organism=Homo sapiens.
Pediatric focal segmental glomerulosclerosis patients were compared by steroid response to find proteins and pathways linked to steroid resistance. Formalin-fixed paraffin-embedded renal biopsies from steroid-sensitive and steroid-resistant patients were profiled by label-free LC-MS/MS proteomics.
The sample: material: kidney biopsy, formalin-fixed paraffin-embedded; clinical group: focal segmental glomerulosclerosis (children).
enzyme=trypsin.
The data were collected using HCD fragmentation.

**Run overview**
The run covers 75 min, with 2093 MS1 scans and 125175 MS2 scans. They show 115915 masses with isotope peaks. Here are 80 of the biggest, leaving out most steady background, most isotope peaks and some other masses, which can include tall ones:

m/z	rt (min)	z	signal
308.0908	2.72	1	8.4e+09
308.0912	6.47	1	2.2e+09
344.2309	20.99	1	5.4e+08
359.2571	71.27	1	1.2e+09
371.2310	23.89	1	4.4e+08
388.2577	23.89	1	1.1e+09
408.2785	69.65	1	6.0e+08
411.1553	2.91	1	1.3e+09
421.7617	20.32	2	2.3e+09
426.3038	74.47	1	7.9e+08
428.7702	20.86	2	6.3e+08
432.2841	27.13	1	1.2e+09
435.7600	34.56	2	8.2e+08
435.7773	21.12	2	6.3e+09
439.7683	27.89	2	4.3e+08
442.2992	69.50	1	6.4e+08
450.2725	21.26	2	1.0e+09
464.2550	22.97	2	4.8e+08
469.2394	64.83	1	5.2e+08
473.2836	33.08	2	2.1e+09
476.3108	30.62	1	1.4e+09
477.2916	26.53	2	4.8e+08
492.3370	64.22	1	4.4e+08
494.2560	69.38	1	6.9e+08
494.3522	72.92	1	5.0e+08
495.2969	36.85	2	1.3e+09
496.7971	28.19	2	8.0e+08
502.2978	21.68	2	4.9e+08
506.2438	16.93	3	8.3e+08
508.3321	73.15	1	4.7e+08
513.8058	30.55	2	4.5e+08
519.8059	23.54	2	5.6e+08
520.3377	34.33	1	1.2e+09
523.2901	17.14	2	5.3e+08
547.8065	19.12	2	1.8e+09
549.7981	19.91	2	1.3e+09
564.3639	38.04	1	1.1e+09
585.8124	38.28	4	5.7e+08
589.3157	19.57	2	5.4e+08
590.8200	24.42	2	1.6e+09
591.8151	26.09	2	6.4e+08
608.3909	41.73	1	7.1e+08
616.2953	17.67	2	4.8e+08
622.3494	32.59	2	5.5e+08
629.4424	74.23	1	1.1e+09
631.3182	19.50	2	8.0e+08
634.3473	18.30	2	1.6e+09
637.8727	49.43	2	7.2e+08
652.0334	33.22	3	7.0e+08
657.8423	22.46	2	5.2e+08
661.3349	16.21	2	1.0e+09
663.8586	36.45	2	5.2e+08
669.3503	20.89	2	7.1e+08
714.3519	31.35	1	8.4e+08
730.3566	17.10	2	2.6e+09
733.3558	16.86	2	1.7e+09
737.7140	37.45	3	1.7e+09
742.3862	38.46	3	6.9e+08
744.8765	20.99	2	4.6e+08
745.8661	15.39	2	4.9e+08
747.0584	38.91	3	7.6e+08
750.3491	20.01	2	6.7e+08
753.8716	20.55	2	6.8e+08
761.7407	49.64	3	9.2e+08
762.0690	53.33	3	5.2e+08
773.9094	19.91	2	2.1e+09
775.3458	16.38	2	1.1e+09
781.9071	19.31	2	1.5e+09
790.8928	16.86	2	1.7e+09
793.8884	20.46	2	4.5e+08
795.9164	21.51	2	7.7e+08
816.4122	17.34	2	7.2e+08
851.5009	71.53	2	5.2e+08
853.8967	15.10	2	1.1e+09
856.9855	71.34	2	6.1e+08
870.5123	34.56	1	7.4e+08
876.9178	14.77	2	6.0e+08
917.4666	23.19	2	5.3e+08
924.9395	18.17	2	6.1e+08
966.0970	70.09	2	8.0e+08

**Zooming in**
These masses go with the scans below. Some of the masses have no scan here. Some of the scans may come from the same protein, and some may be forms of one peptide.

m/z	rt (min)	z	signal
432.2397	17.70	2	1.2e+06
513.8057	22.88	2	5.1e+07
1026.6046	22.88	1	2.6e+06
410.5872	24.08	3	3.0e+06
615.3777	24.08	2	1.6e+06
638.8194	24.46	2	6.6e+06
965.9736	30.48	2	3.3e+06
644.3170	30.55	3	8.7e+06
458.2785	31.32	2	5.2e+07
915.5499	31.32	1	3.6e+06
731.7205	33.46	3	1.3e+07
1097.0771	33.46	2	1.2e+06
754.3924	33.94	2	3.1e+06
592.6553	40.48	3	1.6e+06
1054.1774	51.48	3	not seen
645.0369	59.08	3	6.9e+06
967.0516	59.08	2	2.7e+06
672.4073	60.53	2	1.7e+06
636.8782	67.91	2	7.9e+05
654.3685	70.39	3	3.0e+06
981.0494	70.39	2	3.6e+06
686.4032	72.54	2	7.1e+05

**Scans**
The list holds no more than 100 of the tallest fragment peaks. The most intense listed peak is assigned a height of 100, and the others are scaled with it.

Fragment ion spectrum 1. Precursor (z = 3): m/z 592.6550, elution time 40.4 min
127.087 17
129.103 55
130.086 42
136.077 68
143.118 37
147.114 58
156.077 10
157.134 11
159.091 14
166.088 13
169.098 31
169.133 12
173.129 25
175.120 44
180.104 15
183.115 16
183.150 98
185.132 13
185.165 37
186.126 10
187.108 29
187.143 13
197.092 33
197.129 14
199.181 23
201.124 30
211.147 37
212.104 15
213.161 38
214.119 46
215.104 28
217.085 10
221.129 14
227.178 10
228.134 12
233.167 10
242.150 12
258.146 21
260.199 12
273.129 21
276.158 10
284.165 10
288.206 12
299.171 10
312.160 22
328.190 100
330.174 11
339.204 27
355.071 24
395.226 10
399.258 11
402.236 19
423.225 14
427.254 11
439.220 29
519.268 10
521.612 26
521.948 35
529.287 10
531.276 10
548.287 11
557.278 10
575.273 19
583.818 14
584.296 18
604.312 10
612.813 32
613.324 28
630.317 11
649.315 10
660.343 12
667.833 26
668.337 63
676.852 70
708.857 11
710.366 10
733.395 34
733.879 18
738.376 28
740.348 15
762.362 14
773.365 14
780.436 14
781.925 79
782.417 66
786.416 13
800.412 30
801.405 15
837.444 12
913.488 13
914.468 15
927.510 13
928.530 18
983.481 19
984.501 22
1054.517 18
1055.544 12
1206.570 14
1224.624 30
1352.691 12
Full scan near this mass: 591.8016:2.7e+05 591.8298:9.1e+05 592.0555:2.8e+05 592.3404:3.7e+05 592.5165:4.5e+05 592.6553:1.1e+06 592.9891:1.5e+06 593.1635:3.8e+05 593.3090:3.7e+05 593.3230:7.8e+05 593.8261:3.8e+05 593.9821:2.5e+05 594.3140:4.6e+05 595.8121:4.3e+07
Sequences that fit:
1. VNPIQGLASK(me2)WDYEK (confidence 85%)
Source protein: Cytochrome c oxidase subunit 4 isoform 1, mitochondrial (COX4I1, P13073)
Fragment assignments:
129.103	y1-H2O
130.086	y1-NH3
136.077	immonium Y
147.114	y1
159.091	immonium W
186.126	a2
197.092	b2-NH3
214.119	b2
242.150	int. GLA
258.146	y2-H2O
276.158	y2
299.171	int. IQG
339.204	int. PIQ
439.220	y3
521.612	y13(3+)
521.948	y13(3+) 13C
584.296	y9(2+)
604.312	y10-NH3(2+)
612.813	y10(2+)
667.833	y11-H2O(2+)
668.337	y11-NH3(2+)
676.852	y11(2+)
733.395	y12(2+)
781.925	y13(2+)
983.481	y7
1054.517	y8
1224.624	y10
1352.691	y11

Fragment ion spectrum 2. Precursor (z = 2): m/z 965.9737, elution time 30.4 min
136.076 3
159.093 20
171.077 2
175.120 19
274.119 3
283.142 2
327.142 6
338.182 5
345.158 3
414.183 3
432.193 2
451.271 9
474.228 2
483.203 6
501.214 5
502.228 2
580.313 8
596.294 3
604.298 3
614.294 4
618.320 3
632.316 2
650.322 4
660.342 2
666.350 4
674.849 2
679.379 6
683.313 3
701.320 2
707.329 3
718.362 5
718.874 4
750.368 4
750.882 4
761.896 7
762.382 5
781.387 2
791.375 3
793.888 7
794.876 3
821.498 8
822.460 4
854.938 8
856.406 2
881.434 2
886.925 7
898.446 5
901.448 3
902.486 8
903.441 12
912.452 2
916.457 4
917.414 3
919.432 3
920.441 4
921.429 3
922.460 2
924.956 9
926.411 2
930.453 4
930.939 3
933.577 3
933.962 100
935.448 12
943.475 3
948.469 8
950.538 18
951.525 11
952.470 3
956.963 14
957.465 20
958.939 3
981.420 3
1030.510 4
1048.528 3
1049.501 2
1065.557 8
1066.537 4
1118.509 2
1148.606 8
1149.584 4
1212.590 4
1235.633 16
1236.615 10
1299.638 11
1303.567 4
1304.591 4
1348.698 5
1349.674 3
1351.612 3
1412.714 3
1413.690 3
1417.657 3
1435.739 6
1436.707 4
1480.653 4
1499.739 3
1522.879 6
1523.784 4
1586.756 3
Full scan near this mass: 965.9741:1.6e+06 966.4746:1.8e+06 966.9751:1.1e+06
Sequences that fit:
1. ASWSSLSM(ox)DEK(me)VELYR (confidence 85%)
Source protein: Cytochrome c oxidase subunit 4 isoform 1, mitochondrial (COX4I1, P13073)
Fragment assignments:
136.076	immonium Y
159.093	immonium W
175.120	y1
327.142	b3-H2O
338.182	y2
345.158	b3
414.183	b4-H2O
432.193	b4
451.271	y3
501.214	b5-H2O
580.313	y4
614.294	b6-H2O
618.320	y10-CH4SO(2+)
632.316	b6
650.322	y10(2+)
679.379	y5
701.320	b7-H2O
750.368	y12(2+)
761.896	y13-CH4SO(2+)
793.888	y13(2+)
821.498	y6
854.938	y14-CH4SO(2+)
886.925	y14(2+)
898.446	y15-CH4SO(2+)
921.429	y15-H2O(2+)
930.453	y15(2+)
933.962	p-CH4SO(2+)
950.538	y7
956.963	p-H2O(2+)
957.465	p-NH3(2+)
1048.528	y8-NH3
1065.557	y8
1148.606	y9-CH4SO
1212.590	y9
1235.633	y10-CH4SO
1299.638	y10
1351.612	b12
1412.714	y11
1435.739	y12-CH4SO
1480.653	b13
1499.739	y12
1586.756	y13

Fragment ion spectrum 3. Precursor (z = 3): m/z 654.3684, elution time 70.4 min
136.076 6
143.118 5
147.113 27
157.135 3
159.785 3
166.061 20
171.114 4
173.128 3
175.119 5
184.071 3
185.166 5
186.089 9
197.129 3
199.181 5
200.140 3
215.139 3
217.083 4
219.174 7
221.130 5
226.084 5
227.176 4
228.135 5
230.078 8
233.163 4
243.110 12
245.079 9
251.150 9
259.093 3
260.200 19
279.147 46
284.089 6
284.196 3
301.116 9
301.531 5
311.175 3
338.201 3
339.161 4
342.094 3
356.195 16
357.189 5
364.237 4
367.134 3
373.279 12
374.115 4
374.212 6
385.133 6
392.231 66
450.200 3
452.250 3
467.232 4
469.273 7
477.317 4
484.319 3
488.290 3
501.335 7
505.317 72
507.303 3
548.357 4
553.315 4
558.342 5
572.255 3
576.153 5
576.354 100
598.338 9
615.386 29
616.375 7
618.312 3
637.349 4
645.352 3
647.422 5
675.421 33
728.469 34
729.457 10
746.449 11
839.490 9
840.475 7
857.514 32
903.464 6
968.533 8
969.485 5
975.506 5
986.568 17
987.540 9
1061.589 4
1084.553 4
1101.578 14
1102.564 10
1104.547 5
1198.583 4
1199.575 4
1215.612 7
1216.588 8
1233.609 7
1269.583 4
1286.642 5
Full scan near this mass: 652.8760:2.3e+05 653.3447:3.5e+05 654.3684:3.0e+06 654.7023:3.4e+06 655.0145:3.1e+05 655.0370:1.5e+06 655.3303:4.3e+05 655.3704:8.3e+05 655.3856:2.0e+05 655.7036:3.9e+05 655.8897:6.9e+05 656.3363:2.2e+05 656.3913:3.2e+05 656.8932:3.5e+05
Sequences that fit:
1. (fo)-HILLAVANDEELNQLLK (confidence 90%)
Source protein: Core histone macro-H2A.1 (MACROH2A1, O75367) (or a close relative)
Fragment assignments:
143.118	int. AV-CO
147.113	y1
166.061	b1
171.114	int. AV
186.089	int. AN
199.181	int. IL-CO
200.140	int. LN-CO
217.083	int. DE-CO
227.176	int. IL
228.135	int. LN
230.078	int. ND
243.110	int. NQ
245.079	int. DE
251.150	a2
259.093	int. EE
260.200	y2
279.147	b2
284.196	int. LAV
301.116	int. AND
356.195	int. LNQ
364.237	a3
373.279	y3
374.212	b3-H2O
392.231	b3
477.317	a4
484.319	y4-NH3
501.335	y4
505.317	b4
548.357	a5
558.342	b5-H2O
576.354	b5
615.386	y5
647.422	a6
675.421	b6
728.469	y6
746.449	b7
839.490	y7-H2O
840.475	y7-NH3
857.514	y7
968.533	y8-H2O
986.568	y8
1084.553	y9-NH3
1101.578	y9
1104.547	b10
1198.583	y10-NH3
1215.612	y10
1216.588	b11-NH3
1233.609	b11
1286.642	y11

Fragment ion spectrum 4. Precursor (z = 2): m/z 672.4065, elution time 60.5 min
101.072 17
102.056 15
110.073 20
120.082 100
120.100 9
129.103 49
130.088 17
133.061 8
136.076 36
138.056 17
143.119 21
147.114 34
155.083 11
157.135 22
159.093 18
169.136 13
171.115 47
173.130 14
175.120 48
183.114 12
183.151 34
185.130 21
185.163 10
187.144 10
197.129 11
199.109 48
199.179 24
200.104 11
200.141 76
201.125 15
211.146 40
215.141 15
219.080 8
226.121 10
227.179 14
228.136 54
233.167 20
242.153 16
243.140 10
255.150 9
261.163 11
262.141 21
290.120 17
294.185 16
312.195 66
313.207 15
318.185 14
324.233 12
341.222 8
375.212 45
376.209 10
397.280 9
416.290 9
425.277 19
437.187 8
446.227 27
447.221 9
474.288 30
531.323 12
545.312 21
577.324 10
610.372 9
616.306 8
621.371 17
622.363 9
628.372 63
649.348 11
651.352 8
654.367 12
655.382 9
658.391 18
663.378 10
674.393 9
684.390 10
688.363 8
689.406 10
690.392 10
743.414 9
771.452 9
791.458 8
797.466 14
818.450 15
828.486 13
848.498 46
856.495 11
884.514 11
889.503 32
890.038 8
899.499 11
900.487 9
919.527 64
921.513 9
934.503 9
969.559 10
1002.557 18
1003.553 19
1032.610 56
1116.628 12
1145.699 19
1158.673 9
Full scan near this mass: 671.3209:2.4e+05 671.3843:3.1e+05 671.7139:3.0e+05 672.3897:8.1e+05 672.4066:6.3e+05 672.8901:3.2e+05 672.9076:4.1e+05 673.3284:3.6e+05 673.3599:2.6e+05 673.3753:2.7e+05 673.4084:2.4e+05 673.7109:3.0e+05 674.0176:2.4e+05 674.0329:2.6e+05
Sequences that fit:
1. TPIIAGGLFVIDK (confidence 99%)
Source protein: Polypeptide N-acetylgalactosaminyltransferase 14 (GALNT14, Q96FL9)
Fragment assignments:
120.082	immonium F
129.103	y1-H2O
130.088	y1-NH3
147.114	y1
171.115	a2
199.109	b2
228.136	int. GGL
242.153	int. IAG
262.141	y2
294.185	b3-H2O
312.195	b3
397.280	a4
425.277	b4
474.288	y4
621.371	y5
791.458	y7
848.498	y8
919.527	y9
1032.610	y10
1145.699	y11

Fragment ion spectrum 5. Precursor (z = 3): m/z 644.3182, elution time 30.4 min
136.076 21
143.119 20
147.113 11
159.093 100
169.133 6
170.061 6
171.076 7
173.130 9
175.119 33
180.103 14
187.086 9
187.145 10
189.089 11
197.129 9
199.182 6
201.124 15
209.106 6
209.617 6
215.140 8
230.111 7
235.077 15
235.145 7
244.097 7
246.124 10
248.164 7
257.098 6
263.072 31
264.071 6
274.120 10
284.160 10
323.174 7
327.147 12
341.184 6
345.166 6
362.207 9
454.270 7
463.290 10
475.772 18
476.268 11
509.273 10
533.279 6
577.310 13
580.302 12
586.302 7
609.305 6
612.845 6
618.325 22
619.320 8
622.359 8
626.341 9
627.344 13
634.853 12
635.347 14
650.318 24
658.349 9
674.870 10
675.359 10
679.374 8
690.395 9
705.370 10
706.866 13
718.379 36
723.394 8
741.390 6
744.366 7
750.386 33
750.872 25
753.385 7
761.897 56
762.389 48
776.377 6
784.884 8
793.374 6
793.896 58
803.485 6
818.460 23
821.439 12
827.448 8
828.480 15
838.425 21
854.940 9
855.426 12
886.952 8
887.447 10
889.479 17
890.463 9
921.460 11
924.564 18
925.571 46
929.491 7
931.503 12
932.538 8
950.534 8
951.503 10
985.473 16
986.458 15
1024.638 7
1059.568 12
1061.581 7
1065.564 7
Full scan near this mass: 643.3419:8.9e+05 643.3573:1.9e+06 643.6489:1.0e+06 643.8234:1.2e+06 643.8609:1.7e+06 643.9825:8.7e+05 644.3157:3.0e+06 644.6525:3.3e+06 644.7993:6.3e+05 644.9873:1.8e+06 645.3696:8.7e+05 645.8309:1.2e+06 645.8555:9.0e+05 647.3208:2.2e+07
The same neutral mass as scan 2, in a different charge state and at about the same time. The peaks in common include scan 2's y1, y4, y5, y7, y8, y10(2+) and y13(2+).
Sequences that fit:
1. ASWSSLSM(ox)DEK(me)VELYR (confidence 70%)
2. ASWSSLSM(ox)DE(me)KVELYR (confidence 20%)
Source protein: Cytochrome c oxidase subunit 4 isoform 1, mitochondrial (COX4I1, P13073)
Fragment assignments under the best match:
136.076	immonium Y
159.093	immonium W
175.119	y1
327.147	b3-H2O
475.772	y7(2+)
533.279	y8(2+)
580.302	y4
650.318	y10(2+)
679.374	y5
706.866	y11(2+)
718.379	y12-CH4SO(2+)
750.386	y12(2+)
761.897	y13-CH4SO(2+)
784.884	y13-H2O(2+)
793.896	y13(2+)
803.485	y6-H2O
932.538	y7-H2O
950.534	y7
1065.564	y8

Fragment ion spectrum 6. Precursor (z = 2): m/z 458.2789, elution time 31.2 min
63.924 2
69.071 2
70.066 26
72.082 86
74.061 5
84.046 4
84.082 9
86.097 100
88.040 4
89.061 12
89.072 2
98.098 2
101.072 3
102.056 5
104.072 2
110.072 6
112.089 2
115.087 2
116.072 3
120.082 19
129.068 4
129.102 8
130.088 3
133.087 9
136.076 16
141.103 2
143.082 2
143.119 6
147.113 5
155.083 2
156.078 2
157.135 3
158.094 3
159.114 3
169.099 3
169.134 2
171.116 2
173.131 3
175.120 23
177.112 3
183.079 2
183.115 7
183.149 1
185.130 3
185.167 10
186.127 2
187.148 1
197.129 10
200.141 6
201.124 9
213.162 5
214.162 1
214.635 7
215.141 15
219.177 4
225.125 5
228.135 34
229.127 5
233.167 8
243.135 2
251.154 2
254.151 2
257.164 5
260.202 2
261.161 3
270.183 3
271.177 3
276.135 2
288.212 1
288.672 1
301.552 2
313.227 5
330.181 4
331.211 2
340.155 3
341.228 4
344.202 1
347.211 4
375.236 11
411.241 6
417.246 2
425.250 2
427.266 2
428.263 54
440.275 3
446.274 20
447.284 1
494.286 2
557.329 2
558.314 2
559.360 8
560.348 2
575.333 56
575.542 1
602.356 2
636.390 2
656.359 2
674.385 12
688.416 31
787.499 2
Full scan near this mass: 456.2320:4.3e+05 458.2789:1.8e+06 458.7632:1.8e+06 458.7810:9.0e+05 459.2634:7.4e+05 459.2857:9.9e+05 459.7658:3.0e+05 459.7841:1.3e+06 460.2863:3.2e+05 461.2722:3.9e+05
Sequences that fit:
1. AGVIFPVGR (confidence 99%)
Source protein: Core histone macro-H2A.1 (MACROH2A1, O75367) (or a close relative)
Fragment assignments:
70.066	immonium P
72.082	immonium V
86.097	immonium L/I
101.072	a2
112.089	immonium R-NH3
120.082	immonium F
129.068	b2
158.094	y1-NH3
169.134	int. PV-CO
175.120	y1
185.167	int. VI-CO
197.129	int. PV
200.141	a3
213.162	int. VI
214.635	y4(2+)
228.135	b3
233.167	int. IF-CO
254.151	int. PVG
261.161	int. IF
270.183	int. GVI
331.211	y3
411.241	y4-NH3
428.263	y4
575.333	y5
688.416	y6

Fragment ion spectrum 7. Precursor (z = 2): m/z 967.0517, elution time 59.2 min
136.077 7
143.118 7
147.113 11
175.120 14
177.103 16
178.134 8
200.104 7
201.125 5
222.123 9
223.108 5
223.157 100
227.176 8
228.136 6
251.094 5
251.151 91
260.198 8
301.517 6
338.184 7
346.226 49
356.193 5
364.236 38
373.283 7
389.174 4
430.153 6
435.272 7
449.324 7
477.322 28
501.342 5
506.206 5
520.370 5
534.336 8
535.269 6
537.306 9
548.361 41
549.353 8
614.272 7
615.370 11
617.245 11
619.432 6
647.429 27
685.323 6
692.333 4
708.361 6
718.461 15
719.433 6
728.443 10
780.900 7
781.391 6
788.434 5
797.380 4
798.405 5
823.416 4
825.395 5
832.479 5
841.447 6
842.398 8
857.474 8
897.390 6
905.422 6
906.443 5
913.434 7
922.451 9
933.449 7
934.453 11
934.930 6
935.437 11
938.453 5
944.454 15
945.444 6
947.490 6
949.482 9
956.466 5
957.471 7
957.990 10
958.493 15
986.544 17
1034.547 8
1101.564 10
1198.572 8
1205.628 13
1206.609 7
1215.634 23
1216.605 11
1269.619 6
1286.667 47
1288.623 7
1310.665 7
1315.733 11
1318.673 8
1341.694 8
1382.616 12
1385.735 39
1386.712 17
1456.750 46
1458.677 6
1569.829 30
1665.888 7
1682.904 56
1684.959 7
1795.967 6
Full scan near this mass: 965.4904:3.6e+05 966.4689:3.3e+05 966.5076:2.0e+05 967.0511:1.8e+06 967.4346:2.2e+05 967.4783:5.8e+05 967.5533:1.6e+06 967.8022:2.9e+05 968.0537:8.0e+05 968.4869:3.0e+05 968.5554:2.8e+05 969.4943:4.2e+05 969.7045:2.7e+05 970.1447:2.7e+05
Against scan 3, this peptide measures about 27.99 Da lighter. The peaks in common include scan 3's y1, y2, y3, y4, y9, y10 and y11. Moved by the same mass: that scan's b2 to 251.151, b3 to 364.236, b4 to 477.322, b5 to 548.361, b6 to 647.429.
Sequences that fit:
1. HILLAVANDEELNQLLK (confidence 99%)
Source protein: Core histone macro-H2A.1 (MACROH2A1, O75367) (or a close relative)
Fragment assignments:
147.113	y1
223.157	a2
227.176	int. IL
228.136	int. LN
251.151	b2
260.198	y2
346.226	b3-H2O
356.193	int. LNQ
364.236	b3
373.283	y3
449.324	a4
477.322	b4
501.342	y4
548.361	b5
619.432	a6
647.429	b6
708.361	b13-NH3(2+)
718.461	b7
780.900	b14(2+)
986.544	y8
1101.564	y9
1198.572	y10-NH3
1205.628	b11
1215.634	y10
1269.619	y11-NH3
1286.667	y11
1385.735	y12
1456.750	y13
1569.829	y14
1665.888	y15-NH3
1682.904	y15

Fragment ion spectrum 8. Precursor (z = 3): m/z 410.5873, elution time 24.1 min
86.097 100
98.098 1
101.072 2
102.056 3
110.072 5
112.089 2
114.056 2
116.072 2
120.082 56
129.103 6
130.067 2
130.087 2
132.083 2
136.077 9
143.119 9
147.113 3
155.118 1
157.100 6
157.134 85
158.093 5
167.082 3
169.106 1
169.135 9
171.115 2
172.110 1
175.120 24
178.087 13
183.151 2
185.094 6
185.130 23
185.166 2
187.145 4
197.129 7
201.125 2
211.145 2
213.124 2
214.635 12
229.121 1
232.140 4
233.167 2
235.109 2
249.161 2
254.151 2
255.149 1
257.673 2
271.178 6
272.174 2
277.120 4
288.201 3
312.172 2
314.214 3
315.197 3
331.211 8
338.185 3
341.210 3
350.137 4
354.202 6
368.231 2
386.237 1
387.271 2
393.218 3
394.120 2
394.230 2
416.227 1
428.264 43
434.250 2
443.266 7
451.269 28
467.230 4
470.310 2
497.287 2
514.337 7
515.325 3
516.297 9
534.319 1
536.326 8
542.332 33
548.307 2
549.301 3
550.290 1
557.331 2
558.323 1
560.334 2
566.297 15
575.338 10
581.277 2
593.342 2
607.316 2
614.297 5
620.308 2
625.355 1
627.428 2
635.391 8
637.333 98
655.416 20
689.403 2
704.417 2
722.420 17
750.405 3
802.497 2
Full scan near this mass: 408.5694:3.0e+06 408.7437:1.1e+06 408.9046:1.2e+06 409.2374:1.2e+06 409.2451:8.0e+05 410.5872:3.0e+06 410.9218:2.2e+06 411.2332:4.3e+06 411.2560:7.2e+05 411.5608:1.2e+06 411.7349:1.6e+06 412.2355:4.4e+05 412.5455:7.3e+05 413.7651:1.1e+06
Against scan 6, this peptide measures about 314.20 Da heavier. The peaks in common include that scan's y1, y3, y4, y4(2+) and y5. Moved by the same mass: scan 6's b2 to 443.266 (b5 here), b3 to 542.332 (b6 here).
Sequences that fit:
1. SAK(me2)AGVIFPVGR (confidence 85%)
Source protein: Core histone macro-H2A.1 (MACROH2A1, O75367)
Fragment assignments:
86.097	immonium L/I
112.089	immonium R-NH3
120.082	immonium F
158.093	y1-NH3
175.120	y1
214.635	y4(2+)
232.140	y2
254.151	int. PVG
315.197	b3
331.211	y3
368.231	b4-H2O
386.237	b4
428.264	y4
443.266	b5
514.337	a6
542.332	b6
575.338	y5
655.416	b7
802.497	b8

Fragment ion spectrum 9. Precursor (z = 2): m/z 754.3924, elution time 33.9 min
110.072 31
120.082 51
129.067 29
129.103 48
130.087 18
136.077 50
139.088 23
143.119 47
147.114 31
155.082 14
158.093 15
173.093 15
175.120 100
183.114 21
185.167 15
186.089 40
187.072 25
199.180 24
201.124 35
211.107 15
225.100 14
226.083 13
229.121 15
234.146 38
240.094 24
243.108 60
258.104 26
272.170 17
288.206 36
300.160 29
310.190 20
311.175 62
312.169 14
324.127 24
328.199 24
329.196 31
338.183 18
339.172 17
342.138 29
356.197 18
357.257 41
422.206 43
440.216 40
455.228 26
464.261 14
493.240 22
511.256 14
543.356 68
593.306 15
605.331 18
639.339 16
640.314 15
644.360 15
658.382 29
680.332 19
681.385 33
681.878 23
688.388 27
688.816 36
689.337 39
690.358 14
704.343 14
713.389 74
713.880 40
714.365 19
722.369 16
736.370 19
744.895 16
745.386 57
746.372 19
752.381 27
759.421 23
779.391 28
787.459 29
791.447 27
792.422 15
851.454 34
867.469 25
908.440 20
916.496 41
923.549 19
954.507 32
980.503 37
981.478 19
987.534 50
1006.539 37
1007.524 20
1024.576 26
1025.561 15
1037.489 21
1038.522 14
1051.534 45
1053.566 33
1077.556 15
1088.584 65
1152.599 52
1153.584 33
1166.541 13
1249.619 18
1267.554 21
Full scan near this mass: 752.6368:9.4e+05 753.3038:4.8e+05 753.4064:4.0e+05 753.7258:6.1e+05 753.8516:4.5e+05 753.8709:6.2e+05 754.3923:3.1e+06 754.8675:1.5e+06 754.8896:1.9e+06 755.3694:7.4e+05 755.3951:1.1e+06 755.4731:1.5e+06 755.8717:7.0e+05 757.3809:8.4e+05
Sequences that fit:
1. QGGITAEVM(ox)M(ox)GILR (confidence 99%)
Source protein: Secernin-2 (SCRN2, Q96FV2)
Fragment assignments:
158.093	a2
175.120	y1
186.089	b2
225.100	b3-H2O
226.083	b3-NH3
243.108	b3
288.206	y2
300.160	int. AEV
328.199	a4
338.183	b4-H2O
339.172	b4-NH3
356.197	b4
440.216	b5-NH3
511.256	b6-NH3
688.388	y6-CH4SO
690.358	y13(2+)
745.386	p-H2O(2+)
752.381	y6
787.459	y7-CH4SO
851.454	y7
916.496	y8-CH4SO
980.503	y8
987.534	y9-CH4SO
1051.534	y9
1088.584	y10-CH4SO
1152.599	y10

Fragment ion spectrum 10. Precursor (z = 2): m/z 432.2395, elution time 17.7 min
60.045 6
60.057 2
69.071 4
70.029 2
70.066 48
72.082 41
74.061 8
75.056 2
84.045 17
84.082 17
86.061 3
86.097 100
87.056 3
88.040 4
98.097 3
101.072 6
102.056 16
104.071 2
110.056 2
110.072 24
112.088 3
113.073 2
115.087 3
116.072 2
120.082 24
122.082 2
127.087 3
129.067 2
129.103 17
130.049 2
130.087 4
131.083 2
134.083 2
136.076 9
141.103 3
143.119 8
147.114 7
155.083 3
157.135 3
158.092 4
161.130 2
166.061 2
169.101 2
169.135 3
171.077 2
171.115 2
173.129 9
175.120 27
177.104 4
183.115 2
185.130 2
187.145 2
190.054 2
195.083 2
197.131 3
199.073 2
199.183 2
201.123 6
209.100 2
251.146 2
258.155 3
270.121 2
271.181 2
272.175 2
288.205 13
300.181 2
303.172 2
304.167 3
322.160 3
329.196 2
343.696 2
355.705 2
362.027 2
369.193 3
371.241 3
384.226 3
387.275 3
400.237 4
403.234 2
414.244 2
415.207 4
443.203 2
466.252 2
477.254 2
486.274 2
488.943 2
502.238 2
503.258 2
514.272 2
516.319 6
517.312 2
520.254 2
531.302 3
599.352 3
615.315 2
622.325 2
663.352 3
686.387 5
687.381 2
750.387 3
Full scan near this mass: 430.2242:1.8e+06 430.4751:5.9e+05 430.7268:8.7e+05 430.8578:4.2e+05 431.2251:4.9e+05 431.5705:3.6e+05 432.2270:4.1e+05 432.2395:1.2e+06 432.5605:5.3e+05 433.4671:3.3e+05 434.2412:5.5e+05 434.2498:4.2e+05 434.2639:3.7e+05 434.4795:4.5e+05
Sequences that fit:
1. LSM(ox)EVLR (confidence 99%)
Source protein: Solute carrier family 22 member 6 (SLC22A6, Q4U2R8)
Fragment assignments:
60.045	immonium S
72.082	immonium V
84.045	immonium E-H2O
86.097	immonium L/I
102.056	immonium E
112.088	immonium R-NH3
158.092	y1-NH3
173.129	a2
175.120	y1
183.115	b2-H2O
201.123	b2
271.181	y2-NH3
288.205	y2
387.275	y3
400.237	p-CH4SO(2+)
516.319	y4
599.352	y5-CH4SO
663.352	y5
686.387	y6-CH4SO
750.387	y6

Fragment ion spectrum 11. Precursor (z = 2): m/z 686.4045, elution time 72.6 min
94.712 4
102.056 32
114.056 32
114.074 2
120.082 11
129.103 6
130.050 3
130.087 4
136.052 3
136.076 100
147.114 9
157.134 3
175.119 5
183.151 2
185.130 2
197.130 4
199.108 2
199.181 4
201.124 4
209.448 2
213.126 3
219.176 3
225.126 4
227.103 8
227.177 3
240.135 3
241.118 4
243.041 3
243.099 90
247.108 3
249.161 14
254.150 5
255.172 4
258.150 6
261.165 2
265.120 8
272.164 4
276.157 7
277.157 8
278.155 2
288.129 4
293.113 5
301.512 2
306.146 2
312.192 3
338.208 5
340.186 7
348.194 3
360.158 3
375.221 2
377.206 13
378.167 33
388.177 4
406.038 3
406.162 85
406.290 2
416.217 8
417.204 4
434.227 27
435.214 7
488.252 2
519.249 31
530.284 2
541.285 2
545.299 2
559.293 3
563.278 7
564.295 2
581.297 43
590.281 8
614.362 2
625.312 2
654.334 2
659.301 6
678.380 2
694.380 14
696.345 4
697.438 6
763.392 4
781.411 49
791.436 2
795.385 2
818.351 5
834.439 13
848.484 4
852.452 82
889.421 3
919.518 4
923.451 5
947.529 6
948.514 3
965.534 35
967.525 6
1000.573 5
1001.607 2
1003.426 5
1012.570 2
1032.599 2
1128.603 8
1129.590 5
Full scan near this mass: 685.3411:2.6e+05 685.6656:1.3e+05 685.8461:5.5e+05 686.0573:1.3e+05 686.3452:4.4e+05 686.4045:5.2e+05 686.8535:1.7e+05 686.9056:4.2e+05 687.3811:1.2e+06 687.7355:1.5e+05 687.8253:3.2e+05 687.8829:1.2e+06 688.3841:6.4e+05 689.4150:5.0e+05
Sequences that fit:
1. (fo)-TPIIAGGLFVIDK (confidence 30%)
Source protein: Polypeptide N-acetylgalactosaminyltransferase 14 (GALNT14, Q96FL9), if the peptide is right
Fragment assignments:
102.056	a1
120.082	immonium F
129.103	y1-H2O
130.050	b1
130.087	y1-NH3
147.114	y1
199.108	a2
227.103	b2
312.192	a3
340.186	b3
375.221	y3
848.484	y8
919.518	y9
1032.599	y10

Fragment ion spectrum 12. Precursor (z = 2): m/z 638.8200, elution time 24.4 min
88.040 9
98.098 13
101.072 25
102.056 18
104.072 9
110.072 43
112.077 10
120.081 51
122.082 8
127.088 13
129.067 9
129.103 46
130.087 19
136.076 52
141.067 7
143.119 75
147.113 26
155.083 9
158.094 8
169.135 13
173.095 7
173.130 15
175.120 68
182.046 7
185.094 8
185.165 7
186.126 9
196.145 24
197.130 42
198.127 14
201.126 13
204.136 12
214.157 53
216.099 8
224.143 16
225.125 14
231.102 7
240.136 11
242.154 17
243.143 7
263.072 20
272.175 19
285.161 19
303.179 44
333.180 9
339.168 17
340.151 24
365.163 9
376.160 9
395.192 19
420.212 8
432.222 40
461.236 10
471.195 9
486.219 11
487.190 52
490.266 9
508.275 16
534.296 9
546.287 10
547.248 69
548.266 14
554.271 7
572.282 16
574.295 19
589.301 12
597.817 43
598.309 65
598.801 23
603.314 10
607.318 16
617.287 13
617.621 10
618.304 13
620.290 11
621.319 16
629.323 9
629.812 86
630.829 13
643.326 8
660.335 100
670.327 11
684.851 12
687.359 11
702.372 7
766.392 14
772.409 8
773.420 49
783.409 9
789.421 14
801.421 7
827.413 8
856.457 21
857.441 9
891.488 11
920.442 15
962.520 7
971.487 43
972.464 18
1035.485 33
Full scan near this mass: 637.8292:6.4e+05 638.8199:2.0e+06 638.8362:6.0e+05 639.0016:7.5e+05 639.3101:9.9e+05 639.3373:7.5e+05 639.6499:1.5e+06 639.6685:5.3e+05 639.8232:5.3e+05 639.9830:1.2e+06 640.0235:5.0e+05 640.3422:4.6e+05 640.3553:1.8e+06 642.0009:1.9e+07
Sequences that fit:
1. QLDM(ox)ILDEQR (confidence 99%)
Source protein: Protein ERGIC-53 (LMAN1, P49257)
Fragment assignments:
88.040	immonium D
101.072	a1
102.056	immonium E
158.094	y1-NH3
175.120	y1
214.157	a2
224.143	b2-H2O
225.125	b2-NH3
242.154	b2
303.179	y2
339.168	b3-H2O
340.151	b3-NH3
432.222	y3
486.219	int. LDEQ
487.190	b4-NH3
547.248	y4
629.812	p-H2O(2+)
660.335	y5
773.420	y6
856.457	y7-CH4SO
971.487	y8-CH4SO
1035.485	y8

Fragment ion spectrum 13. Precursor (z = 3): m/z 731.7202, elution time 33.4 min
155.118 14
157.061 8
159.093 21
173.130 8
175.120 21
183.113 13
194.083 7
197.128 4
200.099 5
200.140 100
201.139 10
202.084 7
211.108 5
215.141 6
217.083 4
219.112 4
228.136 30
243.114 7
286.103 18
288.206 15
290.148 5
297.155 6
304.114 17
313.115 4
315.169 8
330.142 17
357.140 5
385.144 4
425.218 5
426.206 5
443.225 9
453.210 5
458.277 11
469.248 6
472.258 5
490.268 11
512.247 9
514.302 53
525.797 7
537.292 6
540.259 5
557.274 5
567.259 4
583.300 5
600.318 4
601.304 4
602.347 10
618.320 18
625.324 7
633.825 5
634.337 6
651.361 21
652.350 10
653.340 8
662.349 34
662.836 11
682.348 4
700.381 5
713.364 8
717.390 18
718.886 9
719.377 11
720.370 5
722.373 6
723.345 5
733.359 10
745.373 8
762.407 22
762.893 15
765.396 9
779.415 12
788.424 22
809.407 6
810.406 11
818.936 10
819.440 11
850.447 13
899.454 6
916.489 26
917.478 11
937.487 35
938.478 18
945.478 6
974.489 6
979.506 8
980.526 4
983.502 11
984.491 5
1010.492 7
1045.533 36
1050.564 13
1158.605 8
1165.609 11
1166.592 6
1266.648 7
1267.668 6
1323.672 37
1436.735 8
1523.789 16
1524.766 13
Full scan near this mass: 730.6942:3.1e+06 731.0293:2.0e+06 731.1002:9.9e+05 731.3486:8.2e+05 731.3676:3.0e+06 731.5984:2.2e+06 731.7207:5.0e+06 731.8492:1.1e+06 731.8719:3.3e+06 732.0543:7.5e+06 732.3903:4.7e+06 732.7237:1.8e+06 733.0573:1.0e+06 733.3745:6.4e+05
Sequences that fit:
1. NISNQLSIGTDISAQHPELR (confidence 98%)
Source protein: Secernin-2 (SCRN2, Q96FV2)
Fragment assignments:
175.120	y1
200.140	a2
202.084	int. SN
211.108	b2-NH3
217.083	int. TD
228.136	b2
288.206	y2
297.155	b3-H2O
315.169	b3
330.142	int. SNQ
443.225	int. ISNQ
469.248	y8(2+)
514.302	y4
525.797	y9(2+)
557.274	b5
583.300	y10(2+)
625.324	y11-NH3(2+)
633.825	y11(2+)
634.337	y5-NH3
651.361	y5
652.350	b6-H2O
653.340	y12-H2O(2+)
662.349	y12(2+)
718.886	y13(2+)
762.407	y14(2+)
779.415	y6
818.936	y15(2+)
819.440	y15(2+) 13C
850.447	y7
937.487	y8
974.489	y18-H2O(2+)
983.502	y18(2+)
1050.564	y9
1165.609	y10
1266.648	y11
1323.672	y12
1436.735	y13
1523.789	y14
1524.766	b15-H2O

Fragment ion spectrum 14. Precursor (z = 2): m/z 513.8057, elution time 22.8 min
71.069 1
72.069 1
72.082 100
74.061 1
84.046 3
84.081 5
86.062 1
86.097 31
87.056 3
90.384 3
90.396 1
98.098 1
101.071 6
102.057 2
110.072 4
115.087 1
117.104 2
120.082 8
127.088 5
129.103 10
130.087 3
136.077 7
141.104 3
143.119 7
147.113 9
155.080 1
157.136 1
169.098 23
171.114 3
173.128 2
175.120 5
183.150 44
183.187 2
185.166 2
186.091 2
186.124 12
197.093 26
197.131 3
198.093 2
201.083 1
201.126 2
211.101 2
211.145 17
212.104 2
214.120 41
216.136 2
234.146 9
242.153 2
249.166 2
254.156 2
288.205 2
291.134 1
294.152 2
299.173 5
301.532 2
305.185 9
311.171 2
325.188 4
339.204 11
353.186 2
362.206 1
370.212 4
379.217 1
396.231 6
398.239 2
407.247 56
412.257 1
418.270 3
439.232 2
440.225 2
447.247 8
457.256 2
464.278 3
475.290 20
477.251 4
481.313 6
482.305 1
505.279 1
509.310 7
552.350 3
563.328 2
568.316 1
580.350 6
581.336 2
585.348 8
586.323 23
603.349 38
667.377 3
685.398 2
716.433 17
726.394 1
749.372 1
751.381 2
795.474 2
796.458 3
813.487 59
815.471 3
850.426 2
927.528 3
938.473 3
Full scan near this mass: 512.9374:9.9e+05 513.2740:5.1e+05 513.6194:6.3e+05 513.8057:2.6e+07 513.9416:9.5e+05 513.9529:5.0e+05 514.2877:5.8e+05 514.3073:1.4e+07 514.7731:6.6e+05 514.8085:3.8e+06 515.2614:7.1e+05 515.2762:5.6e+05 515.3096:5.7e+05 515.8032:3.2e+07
Relative to scan 1, this peptide measures about 749.35 Da lighter. Shared peaks include that scan's b2 and y1. Moved by the same mass, divided by the ion's charge: scan 1's y10 to 475.290 (y5 here), y11 to 603.349 (y6 here), y13(2+) to 407.247 (y8(2+) here).
Sequences that fit:
1. VNPIQGLASK (confidence 99%)
Source protein: Cytochrome c oxidase subunit 4 isoform 1, mitochondrial (COX4I1, P13073)
Fragment assignments:
72.082	immonium V
84.046	immonium Q-NH3
84.081	immonium K-NH3
86.097	immonium L/I
87.056	immonium N
101.071	immonium Q
129.103	y1-H2O
130.087	y1-NH3
143.119	int. GL-CO
147.113	y1
171.114	int. GL
183.150	int. PI-CO
186.124	a2
197.093	b2-NH3
211.145	int. PI
212.104	int. NP
214.120	b2
216.136	y2-H2O
234.146	y2
242.153	int. IQ
299.173	int. IQG
305.185	y3
311.171	b3
325.188	int. NPI
339.204	int. PIQ
370.212	int. QGLA
398.239	y8-H2O(2+)
407.247	y8(2+)
412.257	int. IQGL
418.270	y4
475.290	y5
509.310	int. PIQGL
580.350	int. PIQGLA
586.323	y6-NH3
603.349	y6
716.433	y7
795.474	y8-H2O
796.458	y8-NH3
813.487	y8
927.528	y9

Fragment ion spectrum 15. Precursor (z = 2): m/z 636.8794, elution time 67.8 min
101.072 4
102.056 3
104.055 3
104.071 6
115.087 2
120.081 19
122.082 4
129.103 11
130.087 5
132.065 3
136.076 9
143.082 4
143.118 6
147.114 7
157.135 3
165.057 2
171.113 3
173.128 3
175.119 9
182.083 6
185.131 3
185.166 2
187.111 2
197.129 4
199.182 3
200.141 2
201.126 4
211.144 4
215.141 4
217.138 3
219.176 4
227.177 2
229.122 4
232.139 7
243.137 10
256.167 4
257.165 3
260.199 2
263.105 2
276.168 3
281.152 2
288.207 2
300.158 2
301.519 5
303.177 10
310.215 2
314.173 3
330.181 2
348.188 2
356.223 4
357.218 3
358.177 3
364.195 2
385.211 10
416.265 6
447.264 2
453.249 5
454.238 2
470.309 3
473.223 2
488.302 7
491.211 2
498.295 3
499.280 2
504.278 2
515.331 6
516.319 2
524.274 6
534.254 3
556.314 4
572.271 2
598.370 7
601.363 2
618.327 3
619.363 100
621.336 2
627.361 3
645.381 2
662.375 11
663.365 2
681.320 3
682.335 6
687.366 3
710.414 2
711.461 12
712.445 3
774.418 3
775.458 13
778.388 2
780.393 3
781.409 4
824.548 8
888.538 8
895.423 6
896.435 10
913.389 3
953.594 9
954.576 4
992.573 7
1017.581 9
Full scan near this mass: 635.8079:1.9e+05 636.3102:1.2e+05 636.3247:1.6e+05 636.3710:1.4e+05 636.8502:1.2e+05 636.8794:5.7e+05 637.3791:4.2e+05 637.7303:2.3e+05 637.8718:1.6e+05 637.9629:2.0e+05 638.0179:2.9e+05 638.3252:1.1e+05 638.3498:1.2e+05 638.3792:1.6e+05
Sequences that fit:
1. AAIELLM(ox)VLAGR (confidence 99%)
Source protein: F-box/LRR-repeat protein 8 (FBXL8, Q96CD0)
Fragment assignments:
102.056	immonium E
104.055	immonium M
115.087	a2
143.082	b2
175.119	y1
232.139	y2
256.167	b3
303.177	y3
357.218	a4
385.211	b4
416.265	y4
498.295	b5
515.331	y5
598.370	y6-CH4SO
601.363	y11(2+)
662.375	y6
775.458	y7
888.538	y8
1017.581	y9

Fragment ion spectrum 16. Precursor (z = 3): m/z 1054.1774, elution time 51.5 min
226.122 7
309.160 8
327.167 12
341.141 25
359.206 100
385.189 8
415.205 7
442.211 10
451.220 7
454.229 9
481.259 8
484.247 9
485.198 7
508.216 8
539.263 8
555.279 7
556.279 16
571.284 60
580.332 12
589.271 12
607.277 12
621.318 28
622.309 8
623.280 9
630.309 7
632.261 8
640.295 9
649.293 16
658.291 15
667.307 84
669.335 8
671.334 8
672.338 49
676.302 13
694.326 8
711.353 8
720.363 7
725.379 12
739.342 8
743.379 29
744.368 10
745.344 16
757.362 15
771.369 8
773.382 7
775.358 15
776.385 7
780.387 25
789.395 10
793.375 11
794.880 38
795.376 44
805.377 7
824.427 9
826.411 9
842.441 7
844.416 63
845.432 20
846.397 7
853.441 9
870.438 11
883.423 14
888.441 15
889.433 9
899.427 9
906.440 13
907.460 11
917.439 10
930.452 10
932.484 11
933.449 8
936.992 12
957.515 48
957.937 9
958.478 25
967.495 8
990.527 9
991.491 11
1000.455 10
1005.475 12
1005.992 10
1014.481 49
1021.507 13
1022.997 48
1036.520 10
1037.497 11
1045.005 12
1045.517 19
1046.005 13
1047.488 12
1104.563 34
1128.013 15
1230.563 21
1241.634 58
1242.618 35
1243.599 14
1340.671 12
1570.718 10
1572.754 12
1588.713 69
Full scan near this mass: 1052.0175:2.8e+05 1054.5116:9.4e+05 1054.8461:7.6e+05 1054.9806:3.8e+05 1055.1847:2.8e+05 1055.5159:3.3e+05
Sequences that fit:
1. TTASM(ox)VSVLPQDPTQPC(triox)VHFLTATPDPSR (confidence 85%)
Source protein: Secernin-2 (SCRN2, Q96FV2)
Fragment assignments:
327.167	int. PTQ
359.206	y3
454.229	int. LPQD
508.216	b5
571.284	y5
589.271	b6-H2O
607.277	b6
621.318	y11(2+)
630.309	b7-CH4SO
667.307	int. PQDPTQ
672.338	y6
676.302	b7-H2O
743.379	y7
775.358	b8-H2O
793.375	b8
794.880	y14(2+)
795.376	y14(2+) 13C
826.411	y8-H2O
844.416	y8
888.441	b9-H2O
957.515	y9
957.937	y17(2+)
1104.563	y10
1128.013	y20(2+)
1241.634	y11
1340.671	y12
1570.718	y14-H2O
1572.754	b15
1588.713	y14

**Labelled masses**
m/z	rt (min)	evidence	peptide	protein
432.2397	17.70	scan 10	LSM(ox)EVLR	SLC22A6
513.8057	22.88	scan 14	VNPIQGLASK	COX4I1
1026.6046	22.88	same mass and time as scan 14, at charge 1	VNPIQGLASK	COX4I1
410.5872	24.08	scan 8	SAK(me2)AGVIFPVGR	MACROH2A1
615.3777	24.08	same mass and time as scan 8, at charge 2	SAK(me2)AGVIFPVGR	MACROH2A1
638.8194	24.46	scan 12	QLDM(ox)ILDEQR	LMAN1
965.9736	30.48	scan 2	ASWSSLSM(ox)DEK(me)VELYR	COX4I1
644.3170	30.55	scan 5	ASWSSLSM(ox)DEK(me)VELYR (site uncertain)	COX4I1
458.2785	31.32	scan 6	AGVIFPVGR	MACROH2A1 (or a close relative)
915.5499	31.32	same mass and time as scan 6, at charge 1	AGVIFPVGR	MACROH2A1 (or a close relative)
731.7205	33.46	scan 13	NISNQLSIGTDISAQHPELR	SCRN2
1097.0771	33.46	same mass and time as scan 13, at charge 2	NISNQLSIGTDISAQHPELR	SCRN2
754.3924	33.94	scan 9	QGGITAEVM(ox)M(ox)GILR	SCRN2
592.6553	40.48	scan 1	VNPIQGLASK(me2)WDYEK	COX4I1
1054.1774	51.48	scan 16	TTASM(ox)VSVLPQDPTQPC(triox)VHFLTATPDPSR	SCRN2
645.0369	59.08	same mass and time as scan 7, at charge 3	HILLAVANDEELNQLLK	MACROH2A1 (or a close relative)
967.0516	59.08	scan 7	HILLAVANDEELNQLLK	MACROH2A1 (or a close relative)
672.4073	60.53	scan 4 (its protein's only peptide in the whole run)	TPIIAGGLFVIDK	GALNT14 (rests on one peptide)
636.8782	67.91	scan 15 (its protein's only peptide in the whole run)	AAIELLM(ox)VLAGR	FBXL8 (rests on one peptide)
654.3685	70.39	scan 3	(fo)-HILLAVANDEELNQLLK	MACROH2A1 (or a close relative)
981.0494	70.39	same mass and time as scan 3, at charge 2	(fo)-HILLAVANDEELNQLLK	MACROH2A1 (or a close relative)
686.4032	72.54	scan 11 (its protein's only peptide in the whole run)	(fo)-TPIIAGGLFVIDK (only a guess)	GALNT14, if the peptide is right (rests on one peptide)

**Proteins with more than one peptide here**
- Scans 1, 2, 5 and 14: 3 peptides of Cytochrome c oxidase subunit 4 isoform 1, mitochondrial (COX4I1, P13073). These scans cover residues 68-83 and 150-164 of its 169 residues.
- Scans 3, 6, 7 and 8: 3 peptides of Core histone macro-H2A.1 (MACROH2A1, O75367). These scans cover residues 16-27 and 80-96 of its 369 residues. 2 of the peptides could also come from a close relative.
- Scans 9, 13 and 16: 3 peptides of Secernin-2 (SCRN2, Q96FV2). These scans cover residues 190-209, 257-270 and 285-313 of its 425 residues.